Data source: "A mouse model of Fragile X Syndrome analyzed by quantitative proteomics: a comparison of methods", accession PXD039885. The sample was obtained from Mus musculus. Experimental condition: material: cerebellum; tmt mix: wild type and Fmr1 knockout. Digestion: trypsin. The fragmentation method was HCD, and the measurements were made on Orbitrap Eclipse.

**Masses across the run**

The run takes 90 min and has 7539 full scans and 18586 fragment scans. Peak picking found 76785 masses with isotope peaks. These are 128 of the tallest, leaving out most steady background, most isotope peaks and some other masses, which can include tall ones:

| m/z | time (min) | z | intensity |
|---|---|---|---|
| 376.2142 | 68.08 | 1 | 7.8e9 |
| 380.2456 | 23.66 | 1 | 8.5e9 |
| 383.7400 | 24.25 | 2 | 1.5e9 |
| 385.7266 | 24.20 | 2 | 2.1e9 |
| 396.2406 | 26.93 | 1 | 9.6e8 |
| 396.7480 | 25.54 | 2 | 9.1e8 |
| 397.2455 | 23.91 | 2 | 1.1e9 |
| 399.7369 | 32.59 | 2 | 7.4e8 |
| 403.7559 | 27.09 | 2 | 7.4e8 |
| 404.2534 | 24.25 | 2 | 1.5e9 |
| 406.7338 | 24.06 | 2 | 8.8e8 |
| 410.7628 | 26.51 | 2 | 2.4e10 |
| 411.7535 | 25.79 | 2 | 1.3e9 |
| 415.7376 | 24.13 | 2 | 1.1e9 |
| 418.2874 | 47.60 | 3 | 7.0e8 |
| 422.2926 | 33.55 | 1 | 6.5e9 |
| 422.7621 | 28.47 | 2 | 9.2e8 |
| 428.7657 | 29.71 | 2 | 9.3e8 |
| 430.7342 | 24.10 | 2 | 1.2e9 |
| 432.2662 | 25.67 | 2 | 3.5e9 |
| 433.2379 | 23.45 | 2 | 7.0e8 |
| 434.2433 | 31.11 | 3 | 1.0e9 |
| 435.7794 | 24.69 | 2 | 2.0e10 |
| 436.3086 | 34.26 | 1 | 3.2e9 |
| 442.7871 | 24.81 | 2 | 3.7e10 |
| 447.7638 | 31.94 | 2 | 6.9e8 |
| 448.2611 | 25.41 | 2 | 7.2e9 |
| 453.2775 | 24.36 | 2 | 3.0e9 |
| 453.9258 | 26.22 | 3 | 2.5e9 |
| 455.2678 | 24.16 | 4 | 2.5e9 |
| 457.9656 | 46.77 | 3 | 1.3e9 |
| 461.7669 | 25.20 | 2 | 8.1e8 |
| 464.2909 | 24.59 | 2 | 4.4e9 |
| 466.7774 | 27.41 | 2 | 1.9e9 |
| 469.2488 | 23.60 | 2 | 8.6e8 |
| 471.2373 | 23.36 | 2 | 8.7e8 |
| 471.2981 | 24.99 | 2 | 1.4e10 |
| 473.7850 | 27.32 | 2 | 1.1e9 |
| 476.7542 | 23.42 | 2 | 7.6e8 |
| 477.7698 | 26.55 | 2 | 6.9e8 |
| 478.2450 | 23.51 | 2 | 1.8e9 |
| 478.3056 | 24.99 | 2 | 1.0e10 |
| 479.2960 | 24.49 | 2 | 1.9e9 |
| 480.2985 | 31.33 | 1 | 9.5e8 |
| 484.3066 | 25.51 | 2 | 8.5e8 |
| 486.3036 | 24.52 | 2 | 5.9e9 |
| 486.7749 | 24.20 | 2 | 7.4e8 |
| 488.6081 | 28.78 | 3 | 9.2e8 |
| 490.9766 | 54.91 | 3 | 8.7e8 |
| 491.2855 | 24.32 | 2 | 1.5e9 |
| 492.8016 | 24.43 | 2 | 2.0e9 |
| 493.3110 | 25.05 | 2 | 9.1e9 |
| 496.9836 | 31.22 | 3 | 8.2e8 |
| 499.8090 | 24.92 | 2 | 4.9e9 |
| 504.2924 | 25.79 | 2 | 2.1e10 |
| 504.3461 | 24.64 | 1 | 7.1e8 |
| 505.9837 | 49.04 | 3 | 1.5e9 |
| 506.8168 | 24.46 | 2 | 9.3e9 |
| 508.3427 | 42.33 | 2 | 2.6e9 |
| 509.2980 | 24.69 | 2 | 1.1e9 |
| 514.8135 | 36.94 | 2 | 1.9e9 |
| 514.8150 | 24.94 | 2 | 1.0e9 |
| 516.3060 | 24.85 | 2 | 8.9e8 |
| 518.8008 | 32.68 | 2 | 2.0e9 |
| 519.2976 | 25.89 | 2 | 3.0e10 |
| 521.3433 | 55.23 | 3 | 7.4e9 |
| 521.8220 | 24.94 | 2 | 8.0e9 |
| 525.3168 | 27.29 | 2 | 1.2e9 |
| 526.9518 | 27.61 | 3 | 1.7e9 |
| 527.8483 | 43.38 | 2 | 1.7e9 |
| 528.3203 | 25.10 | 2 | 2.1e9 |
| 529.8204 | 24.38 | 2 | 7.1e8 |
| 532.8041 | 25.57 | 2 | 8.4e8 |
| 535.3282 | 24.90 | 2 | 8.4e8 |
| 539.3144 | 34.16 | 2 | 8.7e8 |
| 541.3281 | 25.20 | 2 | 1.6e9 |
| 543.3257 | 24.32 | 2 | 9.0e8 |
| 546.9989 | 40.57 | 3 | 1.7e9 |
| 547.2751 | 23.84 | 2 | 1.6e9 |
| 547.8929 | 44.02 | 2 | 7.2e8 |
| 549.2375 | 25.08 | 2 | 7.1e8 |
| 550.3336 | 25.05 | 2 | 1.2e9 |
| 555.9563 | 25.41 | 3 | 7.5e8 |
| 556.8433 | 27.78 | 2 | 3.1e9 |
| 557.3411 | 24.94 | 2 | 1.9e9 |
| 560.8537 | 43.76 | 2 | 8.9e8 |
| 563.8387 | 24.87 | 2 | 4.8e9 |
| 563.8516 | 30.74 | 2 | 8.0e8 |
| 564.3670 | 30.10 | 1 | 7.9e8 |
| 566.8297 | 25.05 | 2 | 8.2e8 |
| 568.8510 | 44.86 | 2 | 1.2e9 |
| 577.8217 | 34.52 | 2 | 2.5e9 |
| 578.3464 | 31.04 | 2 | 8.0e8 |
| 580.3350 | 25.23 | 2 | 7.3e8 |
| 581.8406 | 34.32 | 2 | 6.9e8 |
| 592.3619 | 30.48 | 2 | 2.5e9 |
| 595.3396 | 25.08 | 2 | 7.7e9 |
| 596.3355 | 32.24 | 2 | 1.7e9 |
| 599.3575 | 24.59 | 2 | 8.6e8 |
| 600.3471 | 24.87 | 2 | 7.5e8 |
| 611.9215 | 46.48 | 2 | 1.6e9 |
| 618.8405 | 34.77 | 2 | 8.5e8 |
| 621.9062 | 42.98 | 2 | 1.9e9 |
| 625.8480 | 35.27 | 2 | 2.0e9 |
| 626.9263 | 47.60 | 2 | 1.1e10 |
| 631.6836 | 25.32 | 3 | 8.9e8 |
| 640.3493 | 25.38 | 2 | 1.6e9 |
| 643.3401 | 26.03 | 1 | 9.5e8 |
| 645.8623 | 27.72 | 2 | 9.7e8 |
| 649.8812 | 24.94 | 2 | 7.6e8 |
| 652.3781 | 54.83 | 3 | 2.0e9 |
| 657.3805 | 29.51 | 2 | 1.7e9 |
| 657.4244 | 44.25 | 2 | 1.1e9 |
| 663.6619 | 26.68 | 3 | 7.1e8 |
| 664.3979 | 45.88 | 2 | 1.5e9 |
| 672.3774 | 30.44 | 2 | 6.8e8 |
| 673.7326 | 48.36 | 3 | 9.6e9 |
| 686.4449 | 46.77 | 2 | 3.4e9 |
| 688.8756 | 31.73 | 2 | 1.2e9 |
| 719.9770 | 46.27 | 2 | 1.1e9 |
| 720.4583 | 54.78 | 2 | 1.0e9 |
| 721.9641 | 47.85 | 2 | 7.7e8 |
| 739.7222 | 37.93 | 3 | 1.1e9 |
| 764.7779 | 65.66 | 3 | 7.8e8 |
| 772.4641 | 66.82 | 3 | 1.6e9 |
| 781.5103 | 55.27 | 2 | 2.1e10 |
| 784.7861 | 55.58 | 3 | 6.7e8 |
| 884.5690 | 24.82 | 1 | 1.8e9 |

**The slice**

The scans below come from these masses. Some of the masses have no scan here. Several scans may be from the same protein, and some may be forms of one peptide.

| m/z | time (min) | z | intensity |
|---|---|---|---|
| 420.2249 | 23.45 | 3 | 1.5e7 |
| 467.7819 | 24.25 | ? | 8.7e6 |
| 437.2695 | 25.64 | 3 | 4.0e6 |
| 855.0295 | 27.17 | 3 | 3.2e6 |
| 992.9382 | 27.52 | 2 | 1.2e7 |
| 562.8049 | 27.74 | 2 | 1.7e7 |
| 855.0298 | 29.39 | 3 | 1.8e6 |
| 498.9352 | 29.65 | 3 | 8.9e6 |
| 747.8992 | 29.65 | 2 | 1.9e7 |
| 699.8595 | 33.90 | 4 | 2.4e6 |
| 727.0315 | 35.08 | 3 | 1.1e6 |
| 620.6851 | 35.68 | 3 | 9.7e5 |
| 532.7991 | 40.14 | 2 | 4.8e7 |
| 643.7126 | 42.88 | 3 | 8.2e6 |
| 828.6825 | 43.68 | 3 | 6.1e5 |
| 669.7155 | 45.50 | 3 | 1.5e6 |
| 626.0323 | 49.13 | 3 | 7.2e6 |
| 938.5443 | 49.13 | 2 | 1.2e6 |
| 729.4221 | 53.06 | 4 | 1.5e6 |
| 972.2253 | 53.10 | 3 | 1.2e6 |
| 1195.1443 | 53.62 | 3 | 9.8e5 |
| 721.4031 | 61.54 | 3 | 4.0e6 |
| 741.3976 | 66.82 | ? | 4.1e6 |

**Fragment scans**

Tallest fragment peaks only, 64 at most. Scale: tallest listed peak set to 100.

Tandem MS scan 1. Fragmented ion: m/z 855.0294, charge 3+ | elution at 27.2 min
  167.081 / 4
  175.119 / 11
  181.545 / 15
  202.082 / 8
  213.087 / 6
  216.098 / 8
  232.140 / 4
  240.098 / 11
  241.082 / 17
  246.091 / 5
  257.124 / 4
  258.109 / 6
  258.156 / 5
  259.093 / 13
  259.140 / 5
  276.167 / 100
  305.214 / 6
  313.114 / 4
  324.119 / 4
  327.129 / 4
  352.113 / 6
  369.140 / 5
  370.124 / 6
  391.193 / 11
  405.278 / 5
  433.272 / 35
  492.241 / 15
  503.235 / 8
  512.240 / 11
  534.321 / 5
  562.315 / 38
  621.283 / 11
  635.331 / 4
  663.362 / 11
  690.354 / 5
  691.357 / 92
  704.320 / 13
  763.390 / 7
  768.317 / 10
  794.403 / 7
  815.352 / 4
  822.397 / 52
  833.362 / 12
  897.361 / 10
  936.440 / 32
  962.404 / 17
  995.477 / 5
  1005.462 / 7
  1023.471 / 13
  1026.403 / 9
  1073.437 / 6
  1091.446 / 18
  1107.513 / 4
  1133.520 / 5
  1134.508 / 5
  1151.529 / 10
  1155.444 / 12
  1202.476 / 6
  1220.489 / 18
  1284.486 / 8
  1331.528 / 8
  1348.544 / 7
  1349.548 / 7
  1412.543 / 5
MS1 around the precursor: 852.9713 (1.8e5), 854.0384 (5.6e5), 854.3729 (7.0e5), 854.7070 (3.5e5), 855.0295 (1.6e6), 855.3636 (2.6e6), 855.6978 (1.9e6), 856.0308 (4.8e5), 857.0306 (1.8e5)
Proposed sequence: (+304.21)-QEEMNSQQEEEEM(+15.99)ETDTR 0.99
Protein: Splicing factor 3B subunit 2 (Sf3b2, Q3UJB0)
Annotation:
* 175.119 = y1
* 202.082 = int. NS
* 216.098 = int. SQ
* 240.098 = int. QE-H2O
* 241.082 = int. EE-H2O
* 246.091 = int. MN
* 257.124 = int. QQ
* 258.109 = int. QE
* 258.156 = y2-H2O
* 259.093 = int. EE
* 259.140 = y2-NH3
* 276.167 = y2
* 305.214 = cleaved tag
* 391.193 = y3
* 405.278 = a1
* 433.272 = b1
* 492.241 = y4
* 534.321 = a2
* 562.315 = b2
* 621.283 = y5
* 663.362 = a3
* 691.357 = b3
* 704.320 = y6-CH4SO
* 768.317 = y6
* 794.403 = a4
* 822.397 = b4
* 833.362 = y7-CH4SO
* 897.361 = y7
* 936.440 = b5
* 962.404 = y8-CH4SO
* 995.477 = a6
* 1005.462 = b6-H2O
* 1023.471 = b6
* 1026.403 = y8
* 1091.446 = y9-CH4SO
* 1133.520 = b7-H2O
* 1134.508 = b7-NH3
* 1151.529 = b7
* 1155.444 = y9
* 1220.489 = y10-CH4SO
* 1284.486 = y10
* 1348.544 = y11-CH4SO
* 1349.548 = y11-CH4SO M+1
* 1412.543 = y11

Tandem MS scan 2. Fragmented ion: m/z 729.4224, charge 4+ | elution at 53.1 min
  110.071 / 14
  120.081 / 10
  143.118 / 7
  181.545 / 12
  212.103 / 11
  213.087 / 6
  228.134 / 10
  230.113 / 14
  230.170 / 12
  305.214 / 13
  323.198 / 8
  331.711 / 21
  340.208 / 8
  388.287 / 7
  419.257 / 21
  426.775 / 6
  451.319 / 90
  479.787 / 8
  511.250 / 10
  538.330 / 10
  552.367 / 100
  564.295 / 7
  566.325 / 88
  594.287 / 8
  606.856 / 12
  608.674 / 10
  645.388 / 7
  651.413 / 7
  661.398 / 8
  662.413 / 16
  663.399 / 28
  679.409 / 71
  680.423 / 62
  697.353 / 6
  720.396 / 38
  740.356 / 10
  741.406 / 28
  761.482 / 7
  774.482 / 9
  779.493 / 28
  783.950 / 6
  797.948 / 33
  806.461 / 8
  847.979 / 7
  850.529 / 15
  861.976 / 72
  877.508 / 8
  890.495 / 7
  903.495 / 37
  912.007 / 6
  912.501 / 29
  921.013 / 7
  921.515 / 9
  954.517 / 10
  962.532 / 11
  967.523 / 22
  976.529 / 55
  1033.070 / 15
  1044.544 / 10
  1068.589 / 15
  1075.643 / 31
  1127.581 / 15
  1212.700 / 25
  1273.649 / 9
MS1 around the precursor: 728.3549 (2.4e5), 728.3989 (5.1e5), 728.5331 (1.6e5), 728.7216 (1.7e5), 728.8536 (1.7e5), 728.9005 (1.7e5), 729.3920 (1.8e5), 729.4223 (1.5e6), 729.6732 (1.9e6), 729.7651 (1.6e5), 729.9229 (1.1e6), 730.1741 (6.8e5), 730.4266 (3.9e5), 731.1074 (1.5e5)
Proposed sequence: (+304.21)-NFLPTVVHPGDLQTQLAVQTK(+304.21) 0.99
Protein: AP-2 complex subunit alpha-1 (Ap2a1, P17426)
Annotation:
* 110.071 = H immonium
* 120.081 = F immonium
* 212.103 = int. QT-H2O
* 228.134 = int. VQ
* 230.113 = int. QT
* 305.214 = cleaved tag
* 331.711 = y3-H2O^2
* 419.257 = b1
* 451.319 = y1
* 511.250 = int. PGDLQ
* 538.330 = a2
* 552.367 = y2
* 566.325 = b2
* 606.856 = b8^2
* 651.413 = a3
* 661.398 = b3-H2O
* 662.413 = y3-H2O
* 663.399 = y3-NH3
* 679.409 = b3
* 680.423 = y3
* 741.406 = b11^2
* 761.482 = y4-H2O
* 779.493 = y4
* 797.948 = b12^2
* 850.529 = y5
* 861.976 = b13^2
* 877.508 = b5
* 903.495 = b14-H2O^2
* 912.007 = y14-NH3^2
* 912.501 = b14^2
* 967.523 = b15-H2O^2
* 976.529 = b15^2
* 1033.070 = b16^2
* 1068.589 = b17^2
* 1075.643 = b7
* 1212.700 = b8

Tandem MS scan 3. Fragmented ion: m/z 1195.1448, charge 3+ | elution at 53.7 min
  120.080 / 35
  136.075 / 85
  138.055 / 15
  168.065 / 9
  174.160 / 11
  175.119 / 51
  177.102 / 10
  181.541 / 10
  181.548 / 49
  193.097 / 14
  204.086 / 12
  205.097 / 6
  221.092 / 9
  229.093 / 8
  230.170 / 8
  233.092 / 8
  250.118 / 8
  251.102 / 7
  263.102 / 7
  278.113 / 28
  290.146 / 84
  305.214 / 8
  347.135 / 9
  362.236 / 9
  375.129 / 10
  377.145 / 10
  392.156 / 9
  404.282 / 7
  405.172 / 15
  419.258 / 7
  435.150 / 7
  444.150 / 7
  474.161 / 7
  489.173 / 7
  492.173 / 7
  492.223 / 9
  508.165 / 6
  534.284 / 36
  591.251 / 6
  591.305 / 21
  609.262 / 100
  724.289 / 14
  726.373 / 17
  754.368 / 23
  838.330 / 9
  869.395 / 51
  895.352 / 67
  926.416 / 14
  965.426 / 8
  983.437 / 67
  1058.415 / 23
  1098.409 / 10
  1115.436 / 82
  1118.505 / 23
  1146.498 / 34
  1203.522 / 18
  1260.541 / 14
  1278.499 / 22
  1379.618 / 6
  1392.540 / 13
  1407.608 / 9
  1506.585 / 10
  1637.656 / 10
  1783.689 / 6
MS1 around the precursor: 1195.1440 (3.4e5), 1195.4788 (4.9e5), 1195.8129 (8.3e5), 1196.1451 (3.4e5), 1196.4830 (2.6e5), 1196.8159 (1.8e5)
Proposed sequence: (+304.21)-GGDGYDGGYGGFDDYGGYNNYGYGNDGFDDR 0.99
Protein: Heterogeneous nuclear ribonucleoprotein H3 (Hnrnph3, D3Z3N4)
Annotation:
* 120.080 = F immonium
* 136.075 = Y immonium
* 175.119 = y1
* 177.102 = int. GF-CO
* 193.097 = int. GY-CO
* 205.097 = int. GF
* 221.092 = int. GY
* 229.093 = int. NN
* 250.118 = int. YN-CO
* 263.102 = int. FD
* 278.113 = int. YN
* 290.146 = y2
* 305.214 = cleaved tag
* 362.236 = b1
* 377.145 = int. GGFD
* 392.156 = int. YNN
* 405.172 = y3
* 419.258 = b2
* 435.150 = int. GFDD
* 534.284 = b3
* 591.251 = y5-H2O
* 591.305 = b4
* 609.262 = y5
* 724.289 = y6
* 726.373 = a5
* 754.368 = b5
* 838.330 = y7
* 869.395 = b6
* 895.352 = y8
* 926.416 = b7
* 965.426 = b8-H2O
* 983.437 = b8
* 1058.415 = y9
* 1098.409 = y10-NH3
* 1115.436 = y10
* 1118.505 = a9
* 1146.498 = b9
* 1203.522 = b10
* 1260.541 = b11
* 1278.499 = y11
* 1379.618 = a12
* 1392.540 = y12
* 1407.608 = b12
* 1506.585 = y13
* 1637.656 = b14
* 1783.689 = y16

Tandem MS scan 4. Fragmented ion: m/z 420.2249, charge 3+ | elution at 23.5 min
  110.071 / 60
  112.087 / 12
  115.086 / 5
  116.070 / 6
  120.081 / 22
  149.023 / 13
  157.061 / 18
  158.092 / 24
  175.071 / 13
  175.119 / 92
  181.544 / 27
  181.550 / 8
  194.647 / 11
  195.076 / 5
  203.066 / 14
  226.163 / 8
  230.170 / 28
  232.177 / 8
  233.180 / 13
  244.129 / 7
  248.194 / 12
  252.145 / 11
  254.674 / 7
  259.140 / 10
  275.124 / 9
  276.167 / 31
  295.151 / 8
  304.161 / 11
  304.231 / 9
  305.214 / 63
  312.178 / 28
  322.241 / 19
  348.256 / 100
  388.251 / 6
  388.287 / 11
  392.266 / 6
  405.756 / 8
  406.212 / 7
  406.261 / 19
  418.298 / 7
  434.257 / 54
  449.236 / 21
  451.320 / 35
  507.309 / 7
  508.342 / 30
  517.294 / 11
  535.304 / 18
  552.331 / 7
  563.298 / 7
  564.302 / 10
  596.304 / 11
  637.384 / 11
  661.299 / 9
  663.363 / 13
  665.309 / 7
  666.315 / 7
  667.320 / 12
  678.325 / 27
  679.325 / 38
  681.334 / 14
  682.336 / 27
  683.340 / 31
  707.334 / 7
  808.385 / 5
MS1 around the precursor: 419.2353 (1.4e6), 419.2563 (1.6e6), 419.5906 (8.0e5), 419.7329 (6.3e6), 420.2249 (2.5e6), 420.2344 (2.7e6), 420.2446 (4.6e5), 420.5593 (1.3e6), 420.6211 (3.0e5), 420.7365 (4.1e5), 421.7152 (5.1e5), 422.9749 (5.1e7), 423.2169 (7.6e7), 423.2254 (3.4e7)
Proposed sequence: (+304.21)-ETQFHHR 0.99
Protein: IQ motif and SEC7 domain-containing protein 2 (Iqsec2, Q5DU25)
Annotation:
* 110.071 = H immonium
* 112.087 = R-NH3 immonium
* 120.081 = F immonium
* 158.092 = y1-NH3
* 175.119 = y1
* 295.151 = y2-NH3
* 305.214 = cleaved tag
* 312.178 = y2
* 406.261 = a1
* 434.257 = b1
* 449.236 = y3
* 507.309 = a2
* 517.294 = b2-H2O
* 535.304 = b2
* 596.304 = y4
* 663.363 = b3
* 707.334 = y5-NH3
* 808.385 = y6-NH3

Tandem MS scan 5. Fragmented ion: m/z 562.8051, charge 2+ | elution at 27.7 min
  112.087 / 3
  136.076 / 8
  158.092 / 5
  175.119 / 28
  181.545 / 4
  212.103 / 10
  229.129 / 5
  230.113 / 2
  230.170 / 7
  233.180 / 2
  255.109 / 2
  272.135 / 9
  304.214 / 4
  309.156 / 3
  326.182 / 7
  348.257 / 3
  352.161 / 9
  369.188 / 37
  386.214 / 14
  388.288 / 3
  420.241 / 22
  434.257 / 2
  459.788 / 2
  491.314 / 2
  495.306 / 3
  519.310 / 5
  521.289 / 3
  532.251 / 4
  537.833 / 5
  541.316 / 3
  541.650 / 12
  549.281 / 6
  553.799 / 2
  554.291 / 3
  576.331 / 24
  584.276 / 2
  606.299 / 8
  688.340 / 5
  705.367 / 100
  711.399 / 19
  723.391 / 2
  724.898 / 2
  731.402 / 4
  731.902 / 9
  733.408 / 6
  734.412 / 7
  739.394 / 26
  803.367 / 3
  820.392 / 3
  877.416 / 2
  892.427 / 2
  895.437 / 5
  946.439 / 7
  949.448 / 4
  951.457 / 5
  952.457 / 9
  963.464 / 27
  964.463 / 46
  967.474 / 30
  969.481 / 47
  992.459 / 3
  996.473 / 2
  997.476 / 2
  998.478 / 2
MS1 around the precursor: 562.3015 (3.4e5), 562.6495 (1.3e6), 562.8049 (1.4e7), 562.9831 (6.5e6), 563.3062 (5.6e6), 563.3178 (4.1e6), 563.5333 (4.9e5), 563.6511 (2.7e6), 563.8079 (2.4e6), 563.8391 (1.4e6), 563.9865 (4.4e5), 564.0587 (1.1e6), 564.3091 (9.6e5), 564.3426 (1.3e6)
Proposed sequence: (+304.21)-DVGYPNR 0.99
Protein: IQ motif and SEC7 domain-containing protein 2 (Iqsec2, Q5DU25)
Annotation:
* 112.087 = R-NH3 immonium
* 136.076 = Y immonium
* 158.092 = y1-NH3
* 175.119 = y1
* 212.103 = int. PN
* 272.135 = y2-NH3
* 369.188 = y3-NH3
* 386.214 = y3
* 420.241 = b1
* 491.314 = a2
* 519.310 = b2
* 532.251 = y4-NH3
* 549.281 = y4
* 553.799 = prec-H2O^2
* 554.291 = prec-NH3^2
* 576.331 = b3
* 606.299 = y5
* 688.340 = y6-NH3
* 705.367 = y6
* 711.399 = a4
* 739.394 = b4

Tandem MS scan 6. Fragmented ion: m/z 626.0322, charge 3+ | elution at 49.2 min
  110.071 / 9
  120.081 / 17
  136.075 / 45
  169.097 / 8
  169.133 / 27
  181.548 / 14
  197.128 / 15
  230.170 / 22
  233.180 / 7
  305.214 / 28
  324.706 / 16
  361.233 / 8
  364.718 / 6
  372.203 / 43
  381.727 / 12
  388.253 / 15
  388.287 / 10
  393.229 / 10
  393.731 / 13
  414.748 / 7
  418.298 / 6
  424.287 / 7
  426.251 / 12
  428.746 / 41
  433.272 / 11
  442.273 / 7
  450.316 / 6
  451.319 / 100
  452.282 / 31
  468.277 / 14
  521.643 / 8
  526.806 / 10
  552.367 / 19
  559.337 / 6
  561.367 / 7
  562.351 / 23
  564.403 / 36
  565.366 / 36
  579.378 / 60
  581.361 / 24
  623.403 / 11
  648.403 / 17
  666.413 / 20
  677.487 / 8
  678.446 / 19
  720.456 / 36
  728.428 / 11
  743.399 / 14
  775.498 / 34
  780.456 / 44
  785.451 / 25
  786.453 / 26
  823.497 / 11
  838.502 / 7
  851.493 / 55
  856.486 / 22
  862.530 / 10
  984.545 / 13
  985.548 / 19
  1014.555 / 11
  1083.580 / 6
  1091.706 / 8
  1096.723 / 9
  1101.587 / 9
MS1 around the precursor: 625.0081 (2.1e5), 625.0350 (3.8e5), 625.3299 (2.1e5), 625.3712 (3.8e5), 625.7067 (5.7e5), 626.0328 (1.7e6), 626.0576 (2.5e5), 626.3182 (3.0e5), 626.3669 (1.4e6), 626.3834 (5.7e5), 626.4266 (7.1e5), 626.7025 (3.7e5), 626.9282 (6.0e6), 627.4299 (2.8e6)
Proposed sequence: (+304.21)-FLTNAYSPVQK(+304.21) 0.99
Protein: PiggyBac transposable element-derived protein 5 (Pgbd5, D3YZI9)
Annotation:
* 120.081 = F immonium
* 136.075 = Y immonium
* 169.133 = int. PV-CO
* 197.128 = int. PV
* 305.214 = cleaved tag
* 388.253 = y4^2
* 424.287 = a1
* 451.319 = y1
* 452.282 = b1
* 561.367 = y2-H2O
* 562.351 = y2-NH3
* 565.366 = b2
* 579.378 = y2
* 648.403 = b3-H2O
* 666.413 = b3
* 678.446 = y3
* 775.498 = y4
* 780.456 = b4
* 823.497 = a5
* 851.493 = b5
* 862.530 = y5
* 1014.555 = b6
* 1083.580 = b7-H2O
* 1101.587 = b7

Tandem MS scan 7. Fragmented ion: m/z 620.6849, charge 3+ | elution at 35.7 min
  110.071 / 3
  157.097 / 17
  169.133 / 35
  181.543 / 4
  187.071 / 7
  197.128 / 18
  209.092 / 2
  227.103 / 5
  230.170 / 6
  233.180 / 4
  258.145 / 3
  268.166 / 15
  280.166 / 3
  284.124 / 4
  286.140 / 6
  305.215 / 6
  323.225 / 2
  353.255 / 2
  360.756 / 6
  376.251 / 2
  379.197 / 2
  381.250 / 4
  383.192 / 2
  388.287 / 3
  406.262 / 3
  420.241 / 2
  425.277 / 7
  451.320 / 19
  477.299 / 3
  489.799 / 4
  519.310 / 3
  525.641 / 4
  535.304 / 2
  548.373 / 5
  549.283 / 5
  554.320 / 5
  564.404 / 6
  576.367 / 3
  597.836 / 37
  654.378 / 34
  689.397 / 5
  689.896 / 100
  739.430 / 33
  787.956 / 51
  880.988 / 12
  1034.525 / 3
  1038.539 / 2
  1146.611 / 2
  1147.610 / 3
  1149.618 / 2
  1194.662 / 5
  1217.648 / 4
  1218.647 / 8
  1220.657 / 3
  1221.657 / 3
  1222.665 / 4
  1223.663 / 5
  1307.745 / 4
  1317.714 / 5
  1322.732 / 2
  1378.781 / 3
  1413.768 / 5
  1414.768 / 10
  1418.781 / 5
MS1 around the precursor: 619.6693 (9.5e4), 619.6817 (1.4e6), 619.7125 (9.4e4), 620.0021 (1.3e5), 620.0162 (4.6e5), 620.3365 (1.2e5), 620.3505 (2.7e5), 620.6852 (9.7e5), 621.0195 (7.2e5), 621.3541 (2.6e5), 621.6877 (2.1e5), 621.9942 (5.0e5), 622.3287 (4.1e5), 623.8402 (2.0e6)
Proposed sequence: VGEPVALSEEERLK(+304.21) 0.99
Protein: Splicing factor 3B subunit 2 (Sf3b2, Q3UJB0)
Annotation:
* 157.097 = b2
* 169.133 = int. PV-CO
* 187.071 = int. GE
* 197.128 = int. PV
* 209.092 = int. EP-H2O
* 227.103 = int. EP
* 258.145 = a3
* 268.166 = int. PVA
* 284.124 = int. GEP
* 286.140 = b3
* 305.215 = cleaved tag
* 360.756 = y3^2
* 381.250 = int. PVAL
* 383.192 = b4
* 425.277 = y4^2
* 451.320 = y1
* 489.799 = y5^2
* 525.641 = y11^3
* 554.320 = y6^2
* 564.404 = y2
* 597.836 = y7^2
* 654.378 = y8^2
* 689.896 = y9^2
* 739.430 = y10^2
* 787.956 = y11^2
* 880.988 = y13^2
* 1194.662 = y7
* 1307.745 = y8
* 1378.781 = y9

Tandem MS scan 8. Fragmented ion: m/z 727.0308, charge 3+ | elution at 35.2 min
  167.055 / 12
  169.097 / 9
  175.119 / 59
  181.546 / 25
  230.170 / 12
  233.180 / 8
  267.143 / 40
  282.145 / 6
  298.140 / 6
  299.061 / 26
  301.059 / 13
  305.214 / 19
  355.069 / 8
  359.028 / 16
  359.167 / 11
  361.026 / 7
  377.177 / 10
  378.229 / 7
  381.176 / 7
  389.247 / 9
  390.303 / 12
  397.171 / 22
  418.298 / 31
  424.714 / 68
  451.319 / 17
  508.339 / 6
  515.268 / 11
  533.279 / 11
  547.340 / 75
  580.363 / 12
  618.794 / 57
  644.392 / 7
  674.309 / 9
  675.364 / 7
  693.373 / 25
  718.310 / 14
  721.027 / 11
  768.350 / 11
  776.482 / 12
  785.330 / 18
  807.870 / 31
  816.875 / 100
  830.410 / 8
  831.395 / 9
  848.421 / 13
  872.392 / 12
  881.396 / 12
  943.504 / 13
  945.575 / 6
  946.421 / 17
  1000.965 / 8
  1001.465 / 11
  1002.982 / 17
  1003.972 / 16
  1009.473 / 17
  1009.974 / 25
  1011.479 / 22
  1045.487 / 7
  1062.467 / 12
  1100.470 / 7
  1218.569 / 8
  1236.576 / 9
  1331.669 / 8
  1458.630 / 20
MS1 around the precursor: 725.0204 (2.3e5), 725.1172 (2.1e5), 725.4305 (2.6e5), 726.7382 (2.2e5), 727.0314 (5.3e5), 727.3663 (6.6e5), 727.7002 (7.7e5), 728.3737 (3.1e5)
Proposed sequence: (+304.21)-IEPPSDSSVDLSDRSDR 0.99
Protein: IQ motif and SEC7 domain-containing protein 2 (Iqsec2, Q5DU25)
Annotation:
* 175.119 = y1
* 267.143 = y4^2
* 282.145 = int. PPS
* 305.214 = cleaved tag
* 359.167 = y3-H2O
* 377.177 = y3
* 390.303 = a1
* 397.171 = int. PPSD
* 418.298 = b1
* 424.714 = y7^2
* 515.268 = y4-H2O
* 533.279 = y4
* 547.340 = b2
* 618.794 = y11^2
* 644.392 = b3
* 718.310 = y6-NH3
* 721.027 = prec-H2O^3
* 768.350 = y14^2
* 807.870 = y15-H2O^2
* 816.875 = y15^2
* 830.410 = y7-H2O
* 831.395 = y7-NH3
* 848.421 = y7
* 872.392 = y16-H2O^2
* 881.396 = y16^2
* 943.504 = b6
* 946.421 = y8-NH3
* 1002.982 = b16^2
* 1045.487 = y9-NH3
* 1218.569 = y11-H2O
* 1236.576 = y11
* 1331.669 = b10

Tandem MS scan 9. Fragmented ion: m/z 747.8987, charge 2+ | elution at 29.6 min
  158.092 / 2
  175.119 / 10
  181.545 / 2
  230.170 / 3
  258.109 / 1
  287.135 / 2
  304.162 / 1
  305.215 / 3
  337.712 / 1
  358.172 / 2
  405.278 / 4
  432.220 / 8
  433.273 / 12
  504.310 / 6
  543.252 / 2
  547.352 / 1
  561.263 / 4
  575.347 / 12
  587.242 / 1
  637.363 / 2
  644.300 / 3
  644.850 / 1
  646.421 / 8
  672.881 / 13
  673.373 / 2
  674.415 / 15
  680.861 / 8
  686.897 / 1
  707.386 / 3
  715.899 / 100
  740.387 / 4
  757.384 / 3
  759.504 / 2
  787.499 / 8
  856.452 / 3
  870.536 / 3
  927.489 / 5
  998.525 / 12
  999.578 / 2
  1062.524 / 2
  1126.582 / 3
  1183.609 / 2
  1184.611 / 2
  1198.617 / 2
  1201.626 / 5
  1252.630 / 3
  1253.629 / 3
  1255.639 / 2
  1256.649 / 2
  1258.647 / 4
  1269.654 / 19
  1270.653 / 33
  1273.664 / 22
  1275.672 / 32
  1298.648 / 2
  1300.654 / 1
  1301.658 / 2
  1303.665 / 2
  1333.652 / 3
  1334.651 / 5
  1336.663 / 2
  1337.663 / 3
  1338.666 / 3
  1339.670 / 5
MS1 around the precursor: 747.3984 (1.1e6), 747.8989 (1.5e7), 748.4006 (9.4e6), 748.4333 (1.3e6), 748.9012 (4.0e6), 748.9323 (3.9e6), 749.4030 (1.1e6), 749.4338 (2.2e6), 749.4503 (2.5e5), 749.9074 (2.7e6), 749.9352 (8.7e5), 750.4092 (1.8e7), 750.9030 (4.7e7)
Proposed sequence: (+304.21)-QAAVLM(+15.99)EQER 0.99
Protein: Splicing factor 3B subunit 2 (Sf3b2, Q3UJB0)
Annotation:
* 158.092 = y1-NH3
* 175.119 = y1
* 287.135 = y2-NH3
* 304.162 = y2
* 305.215 = cleaved tag
* 405.278 = a1
* 432.220 = y3
* 433.273 = b1
* 504.310 = b2
* 543.252 = y4-H2O
* 547.352 = a3
* 561.263 = y4
* 575.347 = b3
* 644.300 = y5-CH4SO
* 646.421 = a4
* 674.415 = b4
* 715.899 = prec-CH4SO^2
* 757.384 = y6-CH4SO
* 759.504 = a5
* 787.499 = b5
* 856.452 = y7-CH4SO
* 870.536 = b6-CH4SO
* 927.489 = y8-CH4SO
* 998.525 = y9-CH4SO
* 999.578 = b7-CH4SO
* 1062.524 = y9

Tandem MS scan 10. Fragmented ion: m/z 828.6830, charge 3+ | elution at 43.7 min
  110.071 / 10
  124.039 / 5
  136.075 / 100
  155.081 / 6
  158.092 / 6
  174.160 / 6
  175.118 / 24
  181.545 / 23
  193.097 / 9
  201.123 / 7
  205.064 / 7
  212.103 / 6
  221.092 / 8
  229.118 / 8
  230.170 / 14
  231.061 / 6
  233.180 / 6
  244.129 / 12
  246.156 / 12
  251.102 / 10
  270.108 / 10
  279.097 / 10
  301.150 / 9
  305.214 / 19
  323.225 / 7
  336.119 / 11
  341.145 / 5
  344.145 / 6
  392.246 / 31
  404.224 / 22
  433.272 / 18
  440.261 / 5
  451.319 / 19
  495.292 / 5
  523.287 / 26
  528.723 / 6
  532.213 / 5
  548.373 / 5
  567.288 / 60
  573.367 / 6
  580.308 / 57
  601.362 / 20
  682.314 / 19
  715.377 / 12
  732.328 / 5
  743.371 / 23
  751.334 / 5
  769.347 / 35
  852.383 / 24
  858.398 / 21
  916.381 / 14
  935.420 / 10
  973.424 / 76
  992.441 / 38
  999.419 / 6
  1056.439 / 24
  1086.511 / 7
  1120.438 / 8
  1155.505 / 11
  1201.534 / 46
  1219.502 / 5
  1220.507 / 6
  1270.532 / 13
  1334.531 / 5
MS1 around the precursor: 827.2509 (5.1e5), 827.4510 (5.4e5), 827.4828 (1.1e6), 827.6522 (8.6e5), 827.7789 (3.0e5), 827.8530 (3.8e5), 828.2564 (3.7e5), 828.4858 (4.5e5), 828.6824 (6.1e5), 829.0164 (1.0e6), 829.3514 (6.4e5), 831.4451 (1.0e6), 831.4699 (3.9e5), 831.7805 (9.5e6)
Proposed sequence: (+304.21)-SMGYDDLDYGM(+15.99)M(+15.99)SDYGTAR 0.99
Protein: Catenin delta-1 (Ctnnd1, P30999)
Annotation:
* 136.075 = Y immonium
* 158.092 = y1-NH3
* 175.118 = y1
* 193.097 = int. GY-CO
* 201.123 = int. DL-CO
* 205.064 = int. GM(+15.99)
* 221.092 = int. GY
* 229.118 = int. DL
* 231.061 = int. DD
* 246.156 = y2
* 251.102 = int. YD-CO
* 279.097 = int. YD
* 305.214 = cleaved tag
* 336.119 = int. GYD
* 344.145 = int. DDL
* 392.246 = b1
* 404.224 = y4
* 495.292 = a2
* 523.287 = b2
* 532.213 = y9^2
* 567.288 = y5
* 580.308 = b3
* 682.314 = y6
* 715.377 = a4
* 743.371 = b4
* 751.334 = y7-H2O
* 769.347 = y7
* 852.383 = y8-CH4SO
* 858.398 = b5
* 916.381 = y8
* 973.424 = b6
* 999.419 = y9-CH4SO
* 1056.439 = y10-CH4SO
* 1086.511 = b7
* 1120.438 = y10
* 1201.534 = b8
* 1219.502 = y11-CH4SO
* 1220.507 = y11-CH4SO M+1
* 1334.531 = y12-CH4SO

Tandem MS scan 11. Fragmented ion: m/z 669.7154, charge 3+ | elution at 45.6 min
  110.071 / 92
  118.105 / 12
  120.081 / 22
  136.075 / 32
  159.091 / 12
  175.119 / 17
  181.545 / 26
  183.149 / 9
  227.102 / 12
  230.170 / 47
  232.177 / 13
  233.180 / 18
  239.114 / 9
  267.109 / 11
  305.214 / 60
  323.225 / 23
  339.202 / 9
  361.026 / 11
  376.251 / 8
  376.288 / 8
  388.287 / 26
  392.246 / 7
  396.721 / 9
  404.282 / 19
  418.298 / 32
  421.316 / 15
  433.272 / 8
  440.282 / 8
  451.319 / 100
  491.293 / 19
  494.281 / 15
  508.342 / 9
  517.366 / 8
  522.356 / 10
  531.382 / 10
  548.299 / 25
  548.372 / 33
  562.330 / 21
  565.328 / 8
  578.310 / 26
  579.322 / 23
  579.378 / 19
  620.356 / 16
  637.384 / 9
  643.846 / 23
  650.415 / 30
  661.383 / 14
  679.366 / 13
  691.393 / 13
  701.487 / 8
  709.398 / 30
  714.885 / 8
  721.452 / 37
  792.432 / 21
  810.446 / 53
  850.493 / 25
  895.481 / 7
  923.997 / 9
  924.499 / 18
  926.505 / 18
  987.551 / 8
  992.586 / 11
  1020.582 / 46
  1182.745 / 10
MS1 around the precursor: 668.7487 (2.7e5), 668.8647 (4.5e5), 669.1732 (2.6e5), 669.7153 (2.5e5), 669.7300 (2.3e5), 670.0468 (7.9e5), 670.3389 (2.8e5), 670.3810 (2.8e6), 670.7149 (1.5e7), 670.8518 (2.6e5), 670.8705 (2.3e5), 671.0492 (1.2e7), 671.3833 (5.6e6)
Proposed sequence: (+304.21)-WAFTPLHEAAQK(+304.21) 0.99
Protein: Poly [ADP-ribose] polymerase tankyrase-1 (Tnks, Q6PFX9) (or a close relative)
Annotation:
* 110.071 = H immonium
* 120.081 = F immonium
* 159.091 = W immonium
* 239.114 = int. HE-CO
* 267.109 = int. HE
* 305.214 = cleaved tag
* 451.319 = y1
* 491.293 = b1
* 494.281 = y6^2
* 562.330 = b2
* 579.322 = b7^2
* 579.378 = y2
* 643.846 = b8^2
* 650.415 = y3
* 679.366 = b9^2
* 691.393 = b3-H2O
* 709.398 = b3
* 714.885 = b10^2
* 721.452 = y4
* 792.432 = b4-H2O
* 810.446 = b4
* 850.493 = y5
* 987.551 = y6
* 992.586 = a6
* 1020.582 = b6

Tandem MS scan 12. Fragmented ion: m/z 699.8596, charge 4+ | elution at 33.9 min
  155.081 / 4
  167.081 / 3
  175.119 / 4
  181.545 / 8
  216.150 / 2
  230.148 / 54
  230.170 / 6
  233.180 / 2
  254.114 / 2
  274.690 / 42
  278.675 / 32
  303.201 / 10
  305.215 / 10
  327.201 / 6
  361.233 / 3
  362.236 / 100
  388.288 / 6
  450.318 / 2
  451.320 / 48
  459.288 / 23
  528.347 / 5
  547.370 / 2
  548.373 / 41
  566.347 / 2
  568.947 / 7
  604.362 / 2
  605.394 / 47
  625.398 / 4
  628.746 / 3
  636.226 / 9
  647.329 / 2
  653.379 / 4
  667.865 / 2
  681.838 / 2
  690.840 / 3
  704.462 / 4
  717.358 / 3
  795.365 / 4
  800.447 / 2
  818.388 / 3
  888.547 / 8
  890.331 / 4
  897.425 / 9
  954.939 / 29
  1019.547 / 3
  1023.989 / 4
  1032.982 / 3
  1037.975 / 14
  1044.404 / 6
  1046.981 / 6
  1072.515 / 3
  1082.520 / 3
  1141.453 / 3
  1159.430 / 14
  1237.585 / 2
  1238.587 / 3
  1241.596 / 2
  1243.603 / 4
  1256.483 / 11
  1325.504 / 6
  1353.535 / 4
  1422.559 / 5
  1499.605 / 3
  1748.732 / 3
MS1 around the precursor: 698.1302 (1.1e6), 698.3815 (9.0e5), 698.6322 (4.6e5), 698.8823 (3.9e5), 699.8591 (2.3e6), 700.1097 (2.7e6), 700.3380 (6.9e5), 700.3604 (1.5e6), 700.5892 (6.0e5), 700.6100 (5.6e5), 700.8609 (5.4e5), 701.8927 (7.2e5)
Proposed sequence: (+304.21)-GPPPPPGDENREMDDPSVGPK(+304.21) 0.99
Protein: Splicing factor 3B subunit 2 (Sf3b2, Q3UJB0)
Annotation:
* 155.081 = int. PG
* 274.690 = y2^2
* 303.201 = y3^2
* 305.215 = cleaved tag
* 362.236 = b1
* 451.320 = y1
* 459.288 = b2
* 528.347 = a3
* 548.373 = y2
* 605.394 = y3
* 704.462 = y4
* 888.547 = y6
* 897.425 = b14^2
* 954.939 = b15^2
* 1019.547 = b8
* 1023.989 = y16^2
* 1037.975 = b17-H2O^2
* 1046.981 = b17^2
* 1072.515 = y17^2

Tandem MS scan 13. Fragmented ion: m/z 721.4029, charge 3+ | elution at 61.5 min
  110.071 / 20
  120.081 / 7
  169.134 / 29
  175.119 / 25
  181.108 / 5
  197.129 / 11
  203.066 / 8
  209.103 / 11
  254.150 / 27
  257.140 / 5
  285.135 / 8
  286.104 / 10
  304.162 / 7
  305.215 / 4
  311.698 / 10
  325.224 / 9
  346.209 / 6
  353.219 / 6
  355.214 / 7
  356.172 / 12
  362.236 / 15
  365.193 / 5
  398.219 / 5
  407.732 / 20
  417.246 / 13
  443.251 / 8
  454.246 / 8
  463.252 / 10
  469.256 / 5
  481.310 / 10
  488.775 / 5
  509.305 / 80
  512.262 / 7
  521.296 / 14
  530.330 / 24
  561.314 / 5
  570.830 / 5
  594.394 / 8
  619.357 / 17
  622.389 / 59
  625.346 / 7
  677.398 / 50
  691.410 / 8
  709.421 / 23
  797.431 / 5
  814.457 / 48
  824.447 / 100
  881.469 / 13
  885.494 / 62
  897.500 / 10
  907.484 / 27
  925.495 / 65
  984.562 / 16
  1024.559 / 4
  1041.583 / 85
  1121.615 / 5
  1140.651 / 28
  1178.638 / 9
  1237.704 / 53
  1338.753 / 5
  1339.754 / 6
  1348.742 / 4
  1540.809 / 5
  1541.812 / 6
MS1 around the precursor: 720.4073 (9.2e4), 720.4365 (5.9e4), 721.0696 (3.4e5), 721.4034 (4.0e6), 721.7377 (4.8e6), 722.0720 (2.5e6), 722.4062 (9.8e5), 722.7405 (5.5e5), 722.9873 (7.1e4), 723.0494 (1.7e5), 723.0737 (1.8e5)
Proposed sequence: (+304.21)-GFLSDTPVGVAHFILER 0.99
Protein: IQ motif and SEC7 domain-containing protein 2 (Iqsec2, Q5DU25)
Annotation:
* 110.071 = H immonium
* 120.081 = F immonium
* 169.134 = int. PV-CO
* 175.119 = y1
* 181.108 = int. AH-CO
* 197.129 = int. PV
* 203.066 = int. SD
* 209.103 = int. AH
* 254.150 = int. PVG
* 257.140 = int. HF-CO
* 285.135 = int. HF
* 304.162 = y2
* 305.215 = cleaved tag
* 353.219 = int. PVGV
* 356.172 = int. AHF
* 362.236 = b1
* 365.193 = int. GVAH
* 398.219 = int. HFI
* 407.732 = y6^2
* 417.246 = y3
* 443.251 = y7^2
* 469.256 = int. AHFI
* 481.310 = a2
* 509.305 = b2
* 521.296 = y9^2
* 530.330 = y4
* 561.314 = int. PVGVAH
* 570.830 = y10^2
* 594.394 = a3
* 619.357 = y11^2
* 622.389 = b3
* 677.398 = y5
* 691.410 = b4-H2O
* 709.421 = b4
* 797.431 = y6-NH3
* 814.457 = y6
* 824.447 = b5
* 885.494 = y7
* 897.500 = a6
* 907.484 = b6-H2O
* 925.495 = b6
* 984.562 = y8
* 1024.559 = y9-NH3
* 1041.583 = y9
* 1121.615 = b8
* 1140.651 = y10
* 1178.638 = b9
* 1237.704 = y11
* 1338.753 = y12
* 1339.754 = y12 M+1
* 1348.742 = b11
* 1540.809 = y14
* 1541.812 = y14 M+1

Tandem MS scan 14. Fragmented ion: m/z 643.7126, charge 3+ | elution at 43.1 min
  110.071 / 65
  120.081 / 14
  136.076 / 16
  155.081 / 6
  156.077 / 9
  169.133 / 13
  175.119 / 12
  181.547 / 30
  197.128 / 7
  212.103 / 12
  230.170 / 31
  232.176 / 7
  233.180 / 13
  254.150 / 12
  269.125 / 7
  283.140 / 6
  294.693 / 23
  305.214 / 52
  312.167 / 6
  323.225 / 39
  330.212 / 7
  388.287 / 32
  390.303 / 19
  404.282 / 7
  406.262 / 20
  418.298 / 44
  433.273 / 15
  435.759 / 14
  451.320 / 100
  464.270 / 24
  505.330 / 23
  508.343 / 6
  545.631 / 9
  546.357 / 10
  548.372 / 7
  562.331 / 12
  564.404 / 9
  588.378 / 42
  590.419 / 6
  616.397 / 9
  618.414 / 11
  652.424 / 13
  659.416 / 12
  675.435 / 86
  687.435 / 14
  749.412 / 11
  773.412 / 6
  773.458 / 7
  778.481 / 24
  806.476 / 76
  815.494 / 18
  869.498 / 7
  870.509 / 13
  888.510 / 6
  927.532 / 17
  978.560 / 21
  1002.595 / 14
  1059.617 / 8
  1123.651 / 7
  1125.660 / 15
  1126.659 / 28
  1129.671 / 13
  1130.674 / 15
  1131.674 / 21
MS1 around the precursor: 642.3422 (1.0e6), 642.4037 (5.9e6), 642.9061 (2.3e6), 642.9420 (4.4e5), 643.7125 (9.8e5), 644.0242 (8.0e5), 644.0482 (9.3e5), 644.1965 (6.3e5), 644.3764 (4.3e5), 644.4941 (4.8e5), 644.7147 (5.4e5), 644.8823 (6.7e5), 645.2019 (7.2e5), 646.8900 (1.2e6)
Proposed sequence: (+304.21)-ISLGMPVGPNAHK(+304.21) 0.99
Protein: Splicing factor 3B subunit 2 (Sf3b2, Q3UJB0)
Annotation:
* 110.071 = H immonium
* 155.081 = int. GP
* 169.133 = int. PV-CO
* 197.128 = int. PV
* 212.103 = int. PN
* 254.150 = int. PVG
* 269.125 = int. GPN
* 283.140 = int. PNA
* 294.693 = y2^2
* 305.214 = cleaved tag
* 330.212 = y3^2
* 390.303 = a1
* 418.298 = b1
* 435.759 = y5^2
* 451.320 = y1
* 464.270 = y6^2
* 505.330 = b2
* 562.331 = y8^2
* 588.378 = y2
* 590.419 = a3
* 618.414 = b3
* 659.416 = y3
* 675.435 = b4
* 773.458 = y4
* 778.481 = a5
* 806.476 = b5
* 870.509 = y5
* 927.532 = y6
* 1002.595 = b7
* 1059.617 = b8
* 1123.651 = y8

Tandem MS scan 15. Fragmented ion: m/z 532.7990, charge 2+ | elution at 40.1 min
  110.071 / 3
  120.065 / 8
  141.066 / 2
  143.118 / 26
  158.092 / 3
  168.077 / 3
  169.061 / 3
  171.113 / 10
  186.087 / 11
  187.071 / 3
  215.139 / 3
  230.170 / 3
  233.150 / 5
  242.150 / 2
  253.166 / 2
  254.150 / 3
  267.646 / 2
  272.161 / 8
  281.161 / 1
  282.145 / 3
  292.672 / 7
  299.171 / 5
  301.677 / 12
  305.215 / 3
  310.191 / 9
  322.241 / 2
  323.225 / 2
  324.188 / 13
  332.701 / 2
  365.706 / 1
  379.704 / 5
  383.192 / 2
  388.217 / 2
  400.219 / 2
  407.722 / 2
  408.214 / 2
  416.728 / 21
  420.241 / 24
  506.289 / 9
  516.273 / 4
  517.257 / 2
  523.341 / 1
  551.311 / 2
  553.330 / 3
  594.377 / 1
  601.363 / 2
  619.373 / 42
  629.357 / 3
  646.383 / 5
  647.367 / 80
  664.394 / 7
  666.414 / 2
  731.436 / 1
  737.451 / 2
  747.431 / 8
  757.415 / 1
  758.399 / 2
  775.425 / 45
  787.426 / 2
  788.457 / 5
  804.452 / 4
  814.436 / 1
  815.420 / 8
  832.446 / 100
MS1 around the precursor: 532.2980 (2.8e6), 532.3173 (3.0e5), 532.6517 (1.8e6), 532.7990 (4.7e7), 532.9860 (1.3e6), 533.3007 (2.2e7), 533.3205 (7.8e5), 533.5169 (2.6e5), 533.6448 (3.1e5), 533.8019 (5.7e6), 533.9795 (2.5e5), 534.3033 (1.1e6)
Proposed sequence: (+304.21)-ANNVELT 0.60
Protein: UPF0696 protein C11orf68 homolog (Bles03, Q8VD62), if the peptide is right
Annotation:
* 120.065 = y1
* 215.139 = y2-H2O
* 233.150 = y2
* 305.215 = cleaved tag
* 804.452 = a5
* 814.436 = b5-H2O
* 815.420 = b5-NH3
* 832.446 = b5

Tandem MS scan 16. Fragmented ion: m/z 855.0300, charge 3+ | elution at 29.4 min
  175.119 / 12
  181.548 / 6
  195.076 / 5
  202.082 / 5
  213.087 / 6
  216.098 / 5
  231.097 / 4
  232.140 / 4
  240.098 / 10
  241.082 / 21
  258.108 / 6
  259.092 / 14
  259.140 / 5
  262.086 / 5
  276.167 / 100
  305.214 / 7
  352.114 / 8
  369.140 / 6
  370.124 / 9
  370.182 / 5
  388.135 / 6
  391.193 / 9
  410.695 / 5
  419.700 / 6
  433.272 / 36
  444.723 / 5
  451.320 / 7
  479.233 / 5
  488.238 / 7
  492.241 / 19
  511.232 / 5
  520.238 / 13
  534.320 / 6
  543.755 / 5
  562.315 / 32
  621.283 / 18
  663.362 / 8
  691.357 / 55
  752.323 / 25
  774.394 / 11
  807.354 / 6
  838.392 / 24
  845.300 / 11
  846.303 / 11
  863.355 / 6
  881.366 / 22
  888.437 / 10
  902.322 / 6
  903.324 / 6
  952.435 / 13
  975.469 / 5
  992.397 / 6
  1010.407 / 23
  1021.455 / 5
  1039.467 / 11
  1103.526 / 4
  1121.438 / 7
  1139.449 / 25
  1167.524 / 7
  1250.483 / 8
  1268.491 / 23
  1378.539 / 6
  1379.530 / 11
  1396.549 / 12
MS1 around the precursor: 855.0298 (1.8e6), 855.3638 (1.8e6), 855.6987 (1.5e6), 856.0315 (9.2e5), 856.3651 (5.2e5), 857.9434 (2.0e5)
Same precursor as scan 1, but 2 min later. A modification may sit on another residue here, which would move the fragments between the two sites. Recurring here: that scan's b1, b2, b3, y1, y2, y3, y4 and y5.
Proposed sequence: (+304.21)-QEEM(+15.99)NSQQEEEEMETDTR 0.99
Protein: Splicing factor 3B subunit 2 (Sf3b2, Q3UJB0)
Annotation:
* 175.119 = y1
* 202.082 = int. NS
* 213.087 = int. ET-H2O
* 216.098 = int. SQ
* 231.097 = int. ET
* 240.098 = int. QE-H2O
* 241.082 = int. EE-H2O
* 258.108 = int. QE
* 259.092 = int. EE
* 259.140 = y2-NH3
* 262.086 = int. M(+15.99)N
* 276.167 = y2
* 305.214 = cleaved tag
* 370.124 = int. EEE-H2O
* 388.135 = int. EEE
* 391.193 = y3
* 433.272 = b1
* 492.241 = y4
* 534.320 = a2
* 562.315 = b2
* 621.283 = y5
* 663.362 = a3
* 691.357 = b3
* 752.323 = y6
* 774.394 = b4-CH4SO
* 838.392 = b4
* 881.366 = y7
* 888.437 = b5-CH4SO
* 952.435 = b5
* 975.469 = b6-CH4SO
* 992.397 = y8-H2O
* 1010.407 = y8
* 1021.455 = b6-H2O
* 1039.467 = b6
* 1103.526 = b7-CH4SO
* 1121.438 = y9-H2O
* 1139.449 = y9
* 1167.524 = b7
* 1250.483 = y10-H2O
* 1268.491 = y10
* 1378.539 = y11-H2O
* 1379.530 = y11-NH3
* 1396.549 = y11

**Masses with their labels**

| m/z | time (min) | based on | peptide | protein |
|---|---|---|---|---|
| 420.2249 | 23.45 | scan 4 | (+304.21)-ETQFHHR | Iqsec2 |
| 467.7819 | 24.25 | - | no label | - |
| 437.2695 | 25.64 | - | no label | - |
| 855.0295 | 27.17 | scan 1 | (+304.21)-QEEMNSQQEEEEM(+15.99)ETDTR | Sf3b2 |
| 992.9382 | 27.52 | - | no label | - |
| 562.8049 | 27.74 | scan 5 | (+304.21)-DVGYPNR | Iqsec2 |
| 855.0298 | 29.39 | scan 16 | (+304.21)-QEEM(+15.99)NSQQEEEEMETDTR | Sf3b2 |
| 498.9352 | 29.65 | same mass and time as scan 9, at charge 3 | (+304.21)-QAAVLM(+15.99)EQER | Sf3b2 |
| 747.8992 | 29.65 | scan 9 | (+304.21)-QAAVLM(+15.99)EQER | Sf3b2 |
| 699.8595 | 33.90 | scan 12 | (+304.21)-GPPPPPGDENREMDDPSVGPK(+304.21) | Sf3b2 |
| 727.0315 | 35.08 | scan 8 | (+304.21)-IEPPSDSSVDLSDRSDR | Iqsec2 |
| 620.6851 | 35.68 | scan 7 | VGEPVALSEEERLK(+304.21) | Sf3b2 |
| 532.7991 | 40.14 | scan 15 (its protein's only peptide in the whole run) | (+304.21)-ANNVELT (uncertain) | Bles03, if the peptide is right (rests on one peptide) |
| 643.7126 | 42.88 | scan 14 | (+304.21)-ISLGMPVGPNAHK(+304.21) | Sf3b2 |
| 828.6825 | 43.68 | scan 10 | (+304.21)-SMGYDDLDYGM(+15.99)M(+15.99)SDYGTAR | Ctnnd1 |
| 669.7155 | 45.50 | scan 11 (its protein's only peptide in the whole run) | (+304.21)-WAFTPLHEAAQK(+304.21) | Tnks (or a close relative) (rests on one peptide) |
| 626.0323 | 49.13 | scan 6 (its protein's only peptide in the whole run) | (+304.21)-FLTNAYSPVQK(+304.21) | Pgbd5 (rests on one peptide) |
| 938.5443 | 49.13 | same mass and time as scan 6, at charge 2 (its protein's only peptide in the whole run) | (+304.21)-FLTNAYSPVQK(+304.21) | Pgbd5 (rests on one peptide) |
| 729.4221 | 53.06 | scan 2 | (+304.21)-NFLPTVVHPGDLQTQLAVQTK(+304.21) | Ap2a1 |
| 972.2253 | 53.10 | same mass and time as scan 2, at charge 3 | (+304.21)-NFLPTVVHPGDLQTQLAVQTK(+304.21) | Ap2a1 |
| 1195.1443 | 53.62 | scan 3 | (+304.21)-GGDGYDGGYGGFDDYGGYNNYGYGNDGFDDR | Hnrnph3 |
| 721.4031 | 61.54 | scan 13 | (+304.21)-GFLSDTPVGVAHFILER | Iqsec2 |
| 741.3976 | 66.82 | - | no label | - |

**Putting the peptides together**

- Scans 1, 7, 9, 12, 14 and 16: 5 peptides of Splicing factor 3B subunit 2 (Sf3b2, Q3UJB0). These scans cover residues 135-148, 166-175, 231-251, 267-284 and 598-610 of its 878 residues.
- Scans 4, 5, 8 and 13: 4 peptides of IQ motif and SEC7 domain-containing protein 2 (Iqsec2, Q5DU25). These scans cover residues 94-100, 113-119, 586-602 and 769-785 of its 1478 residues.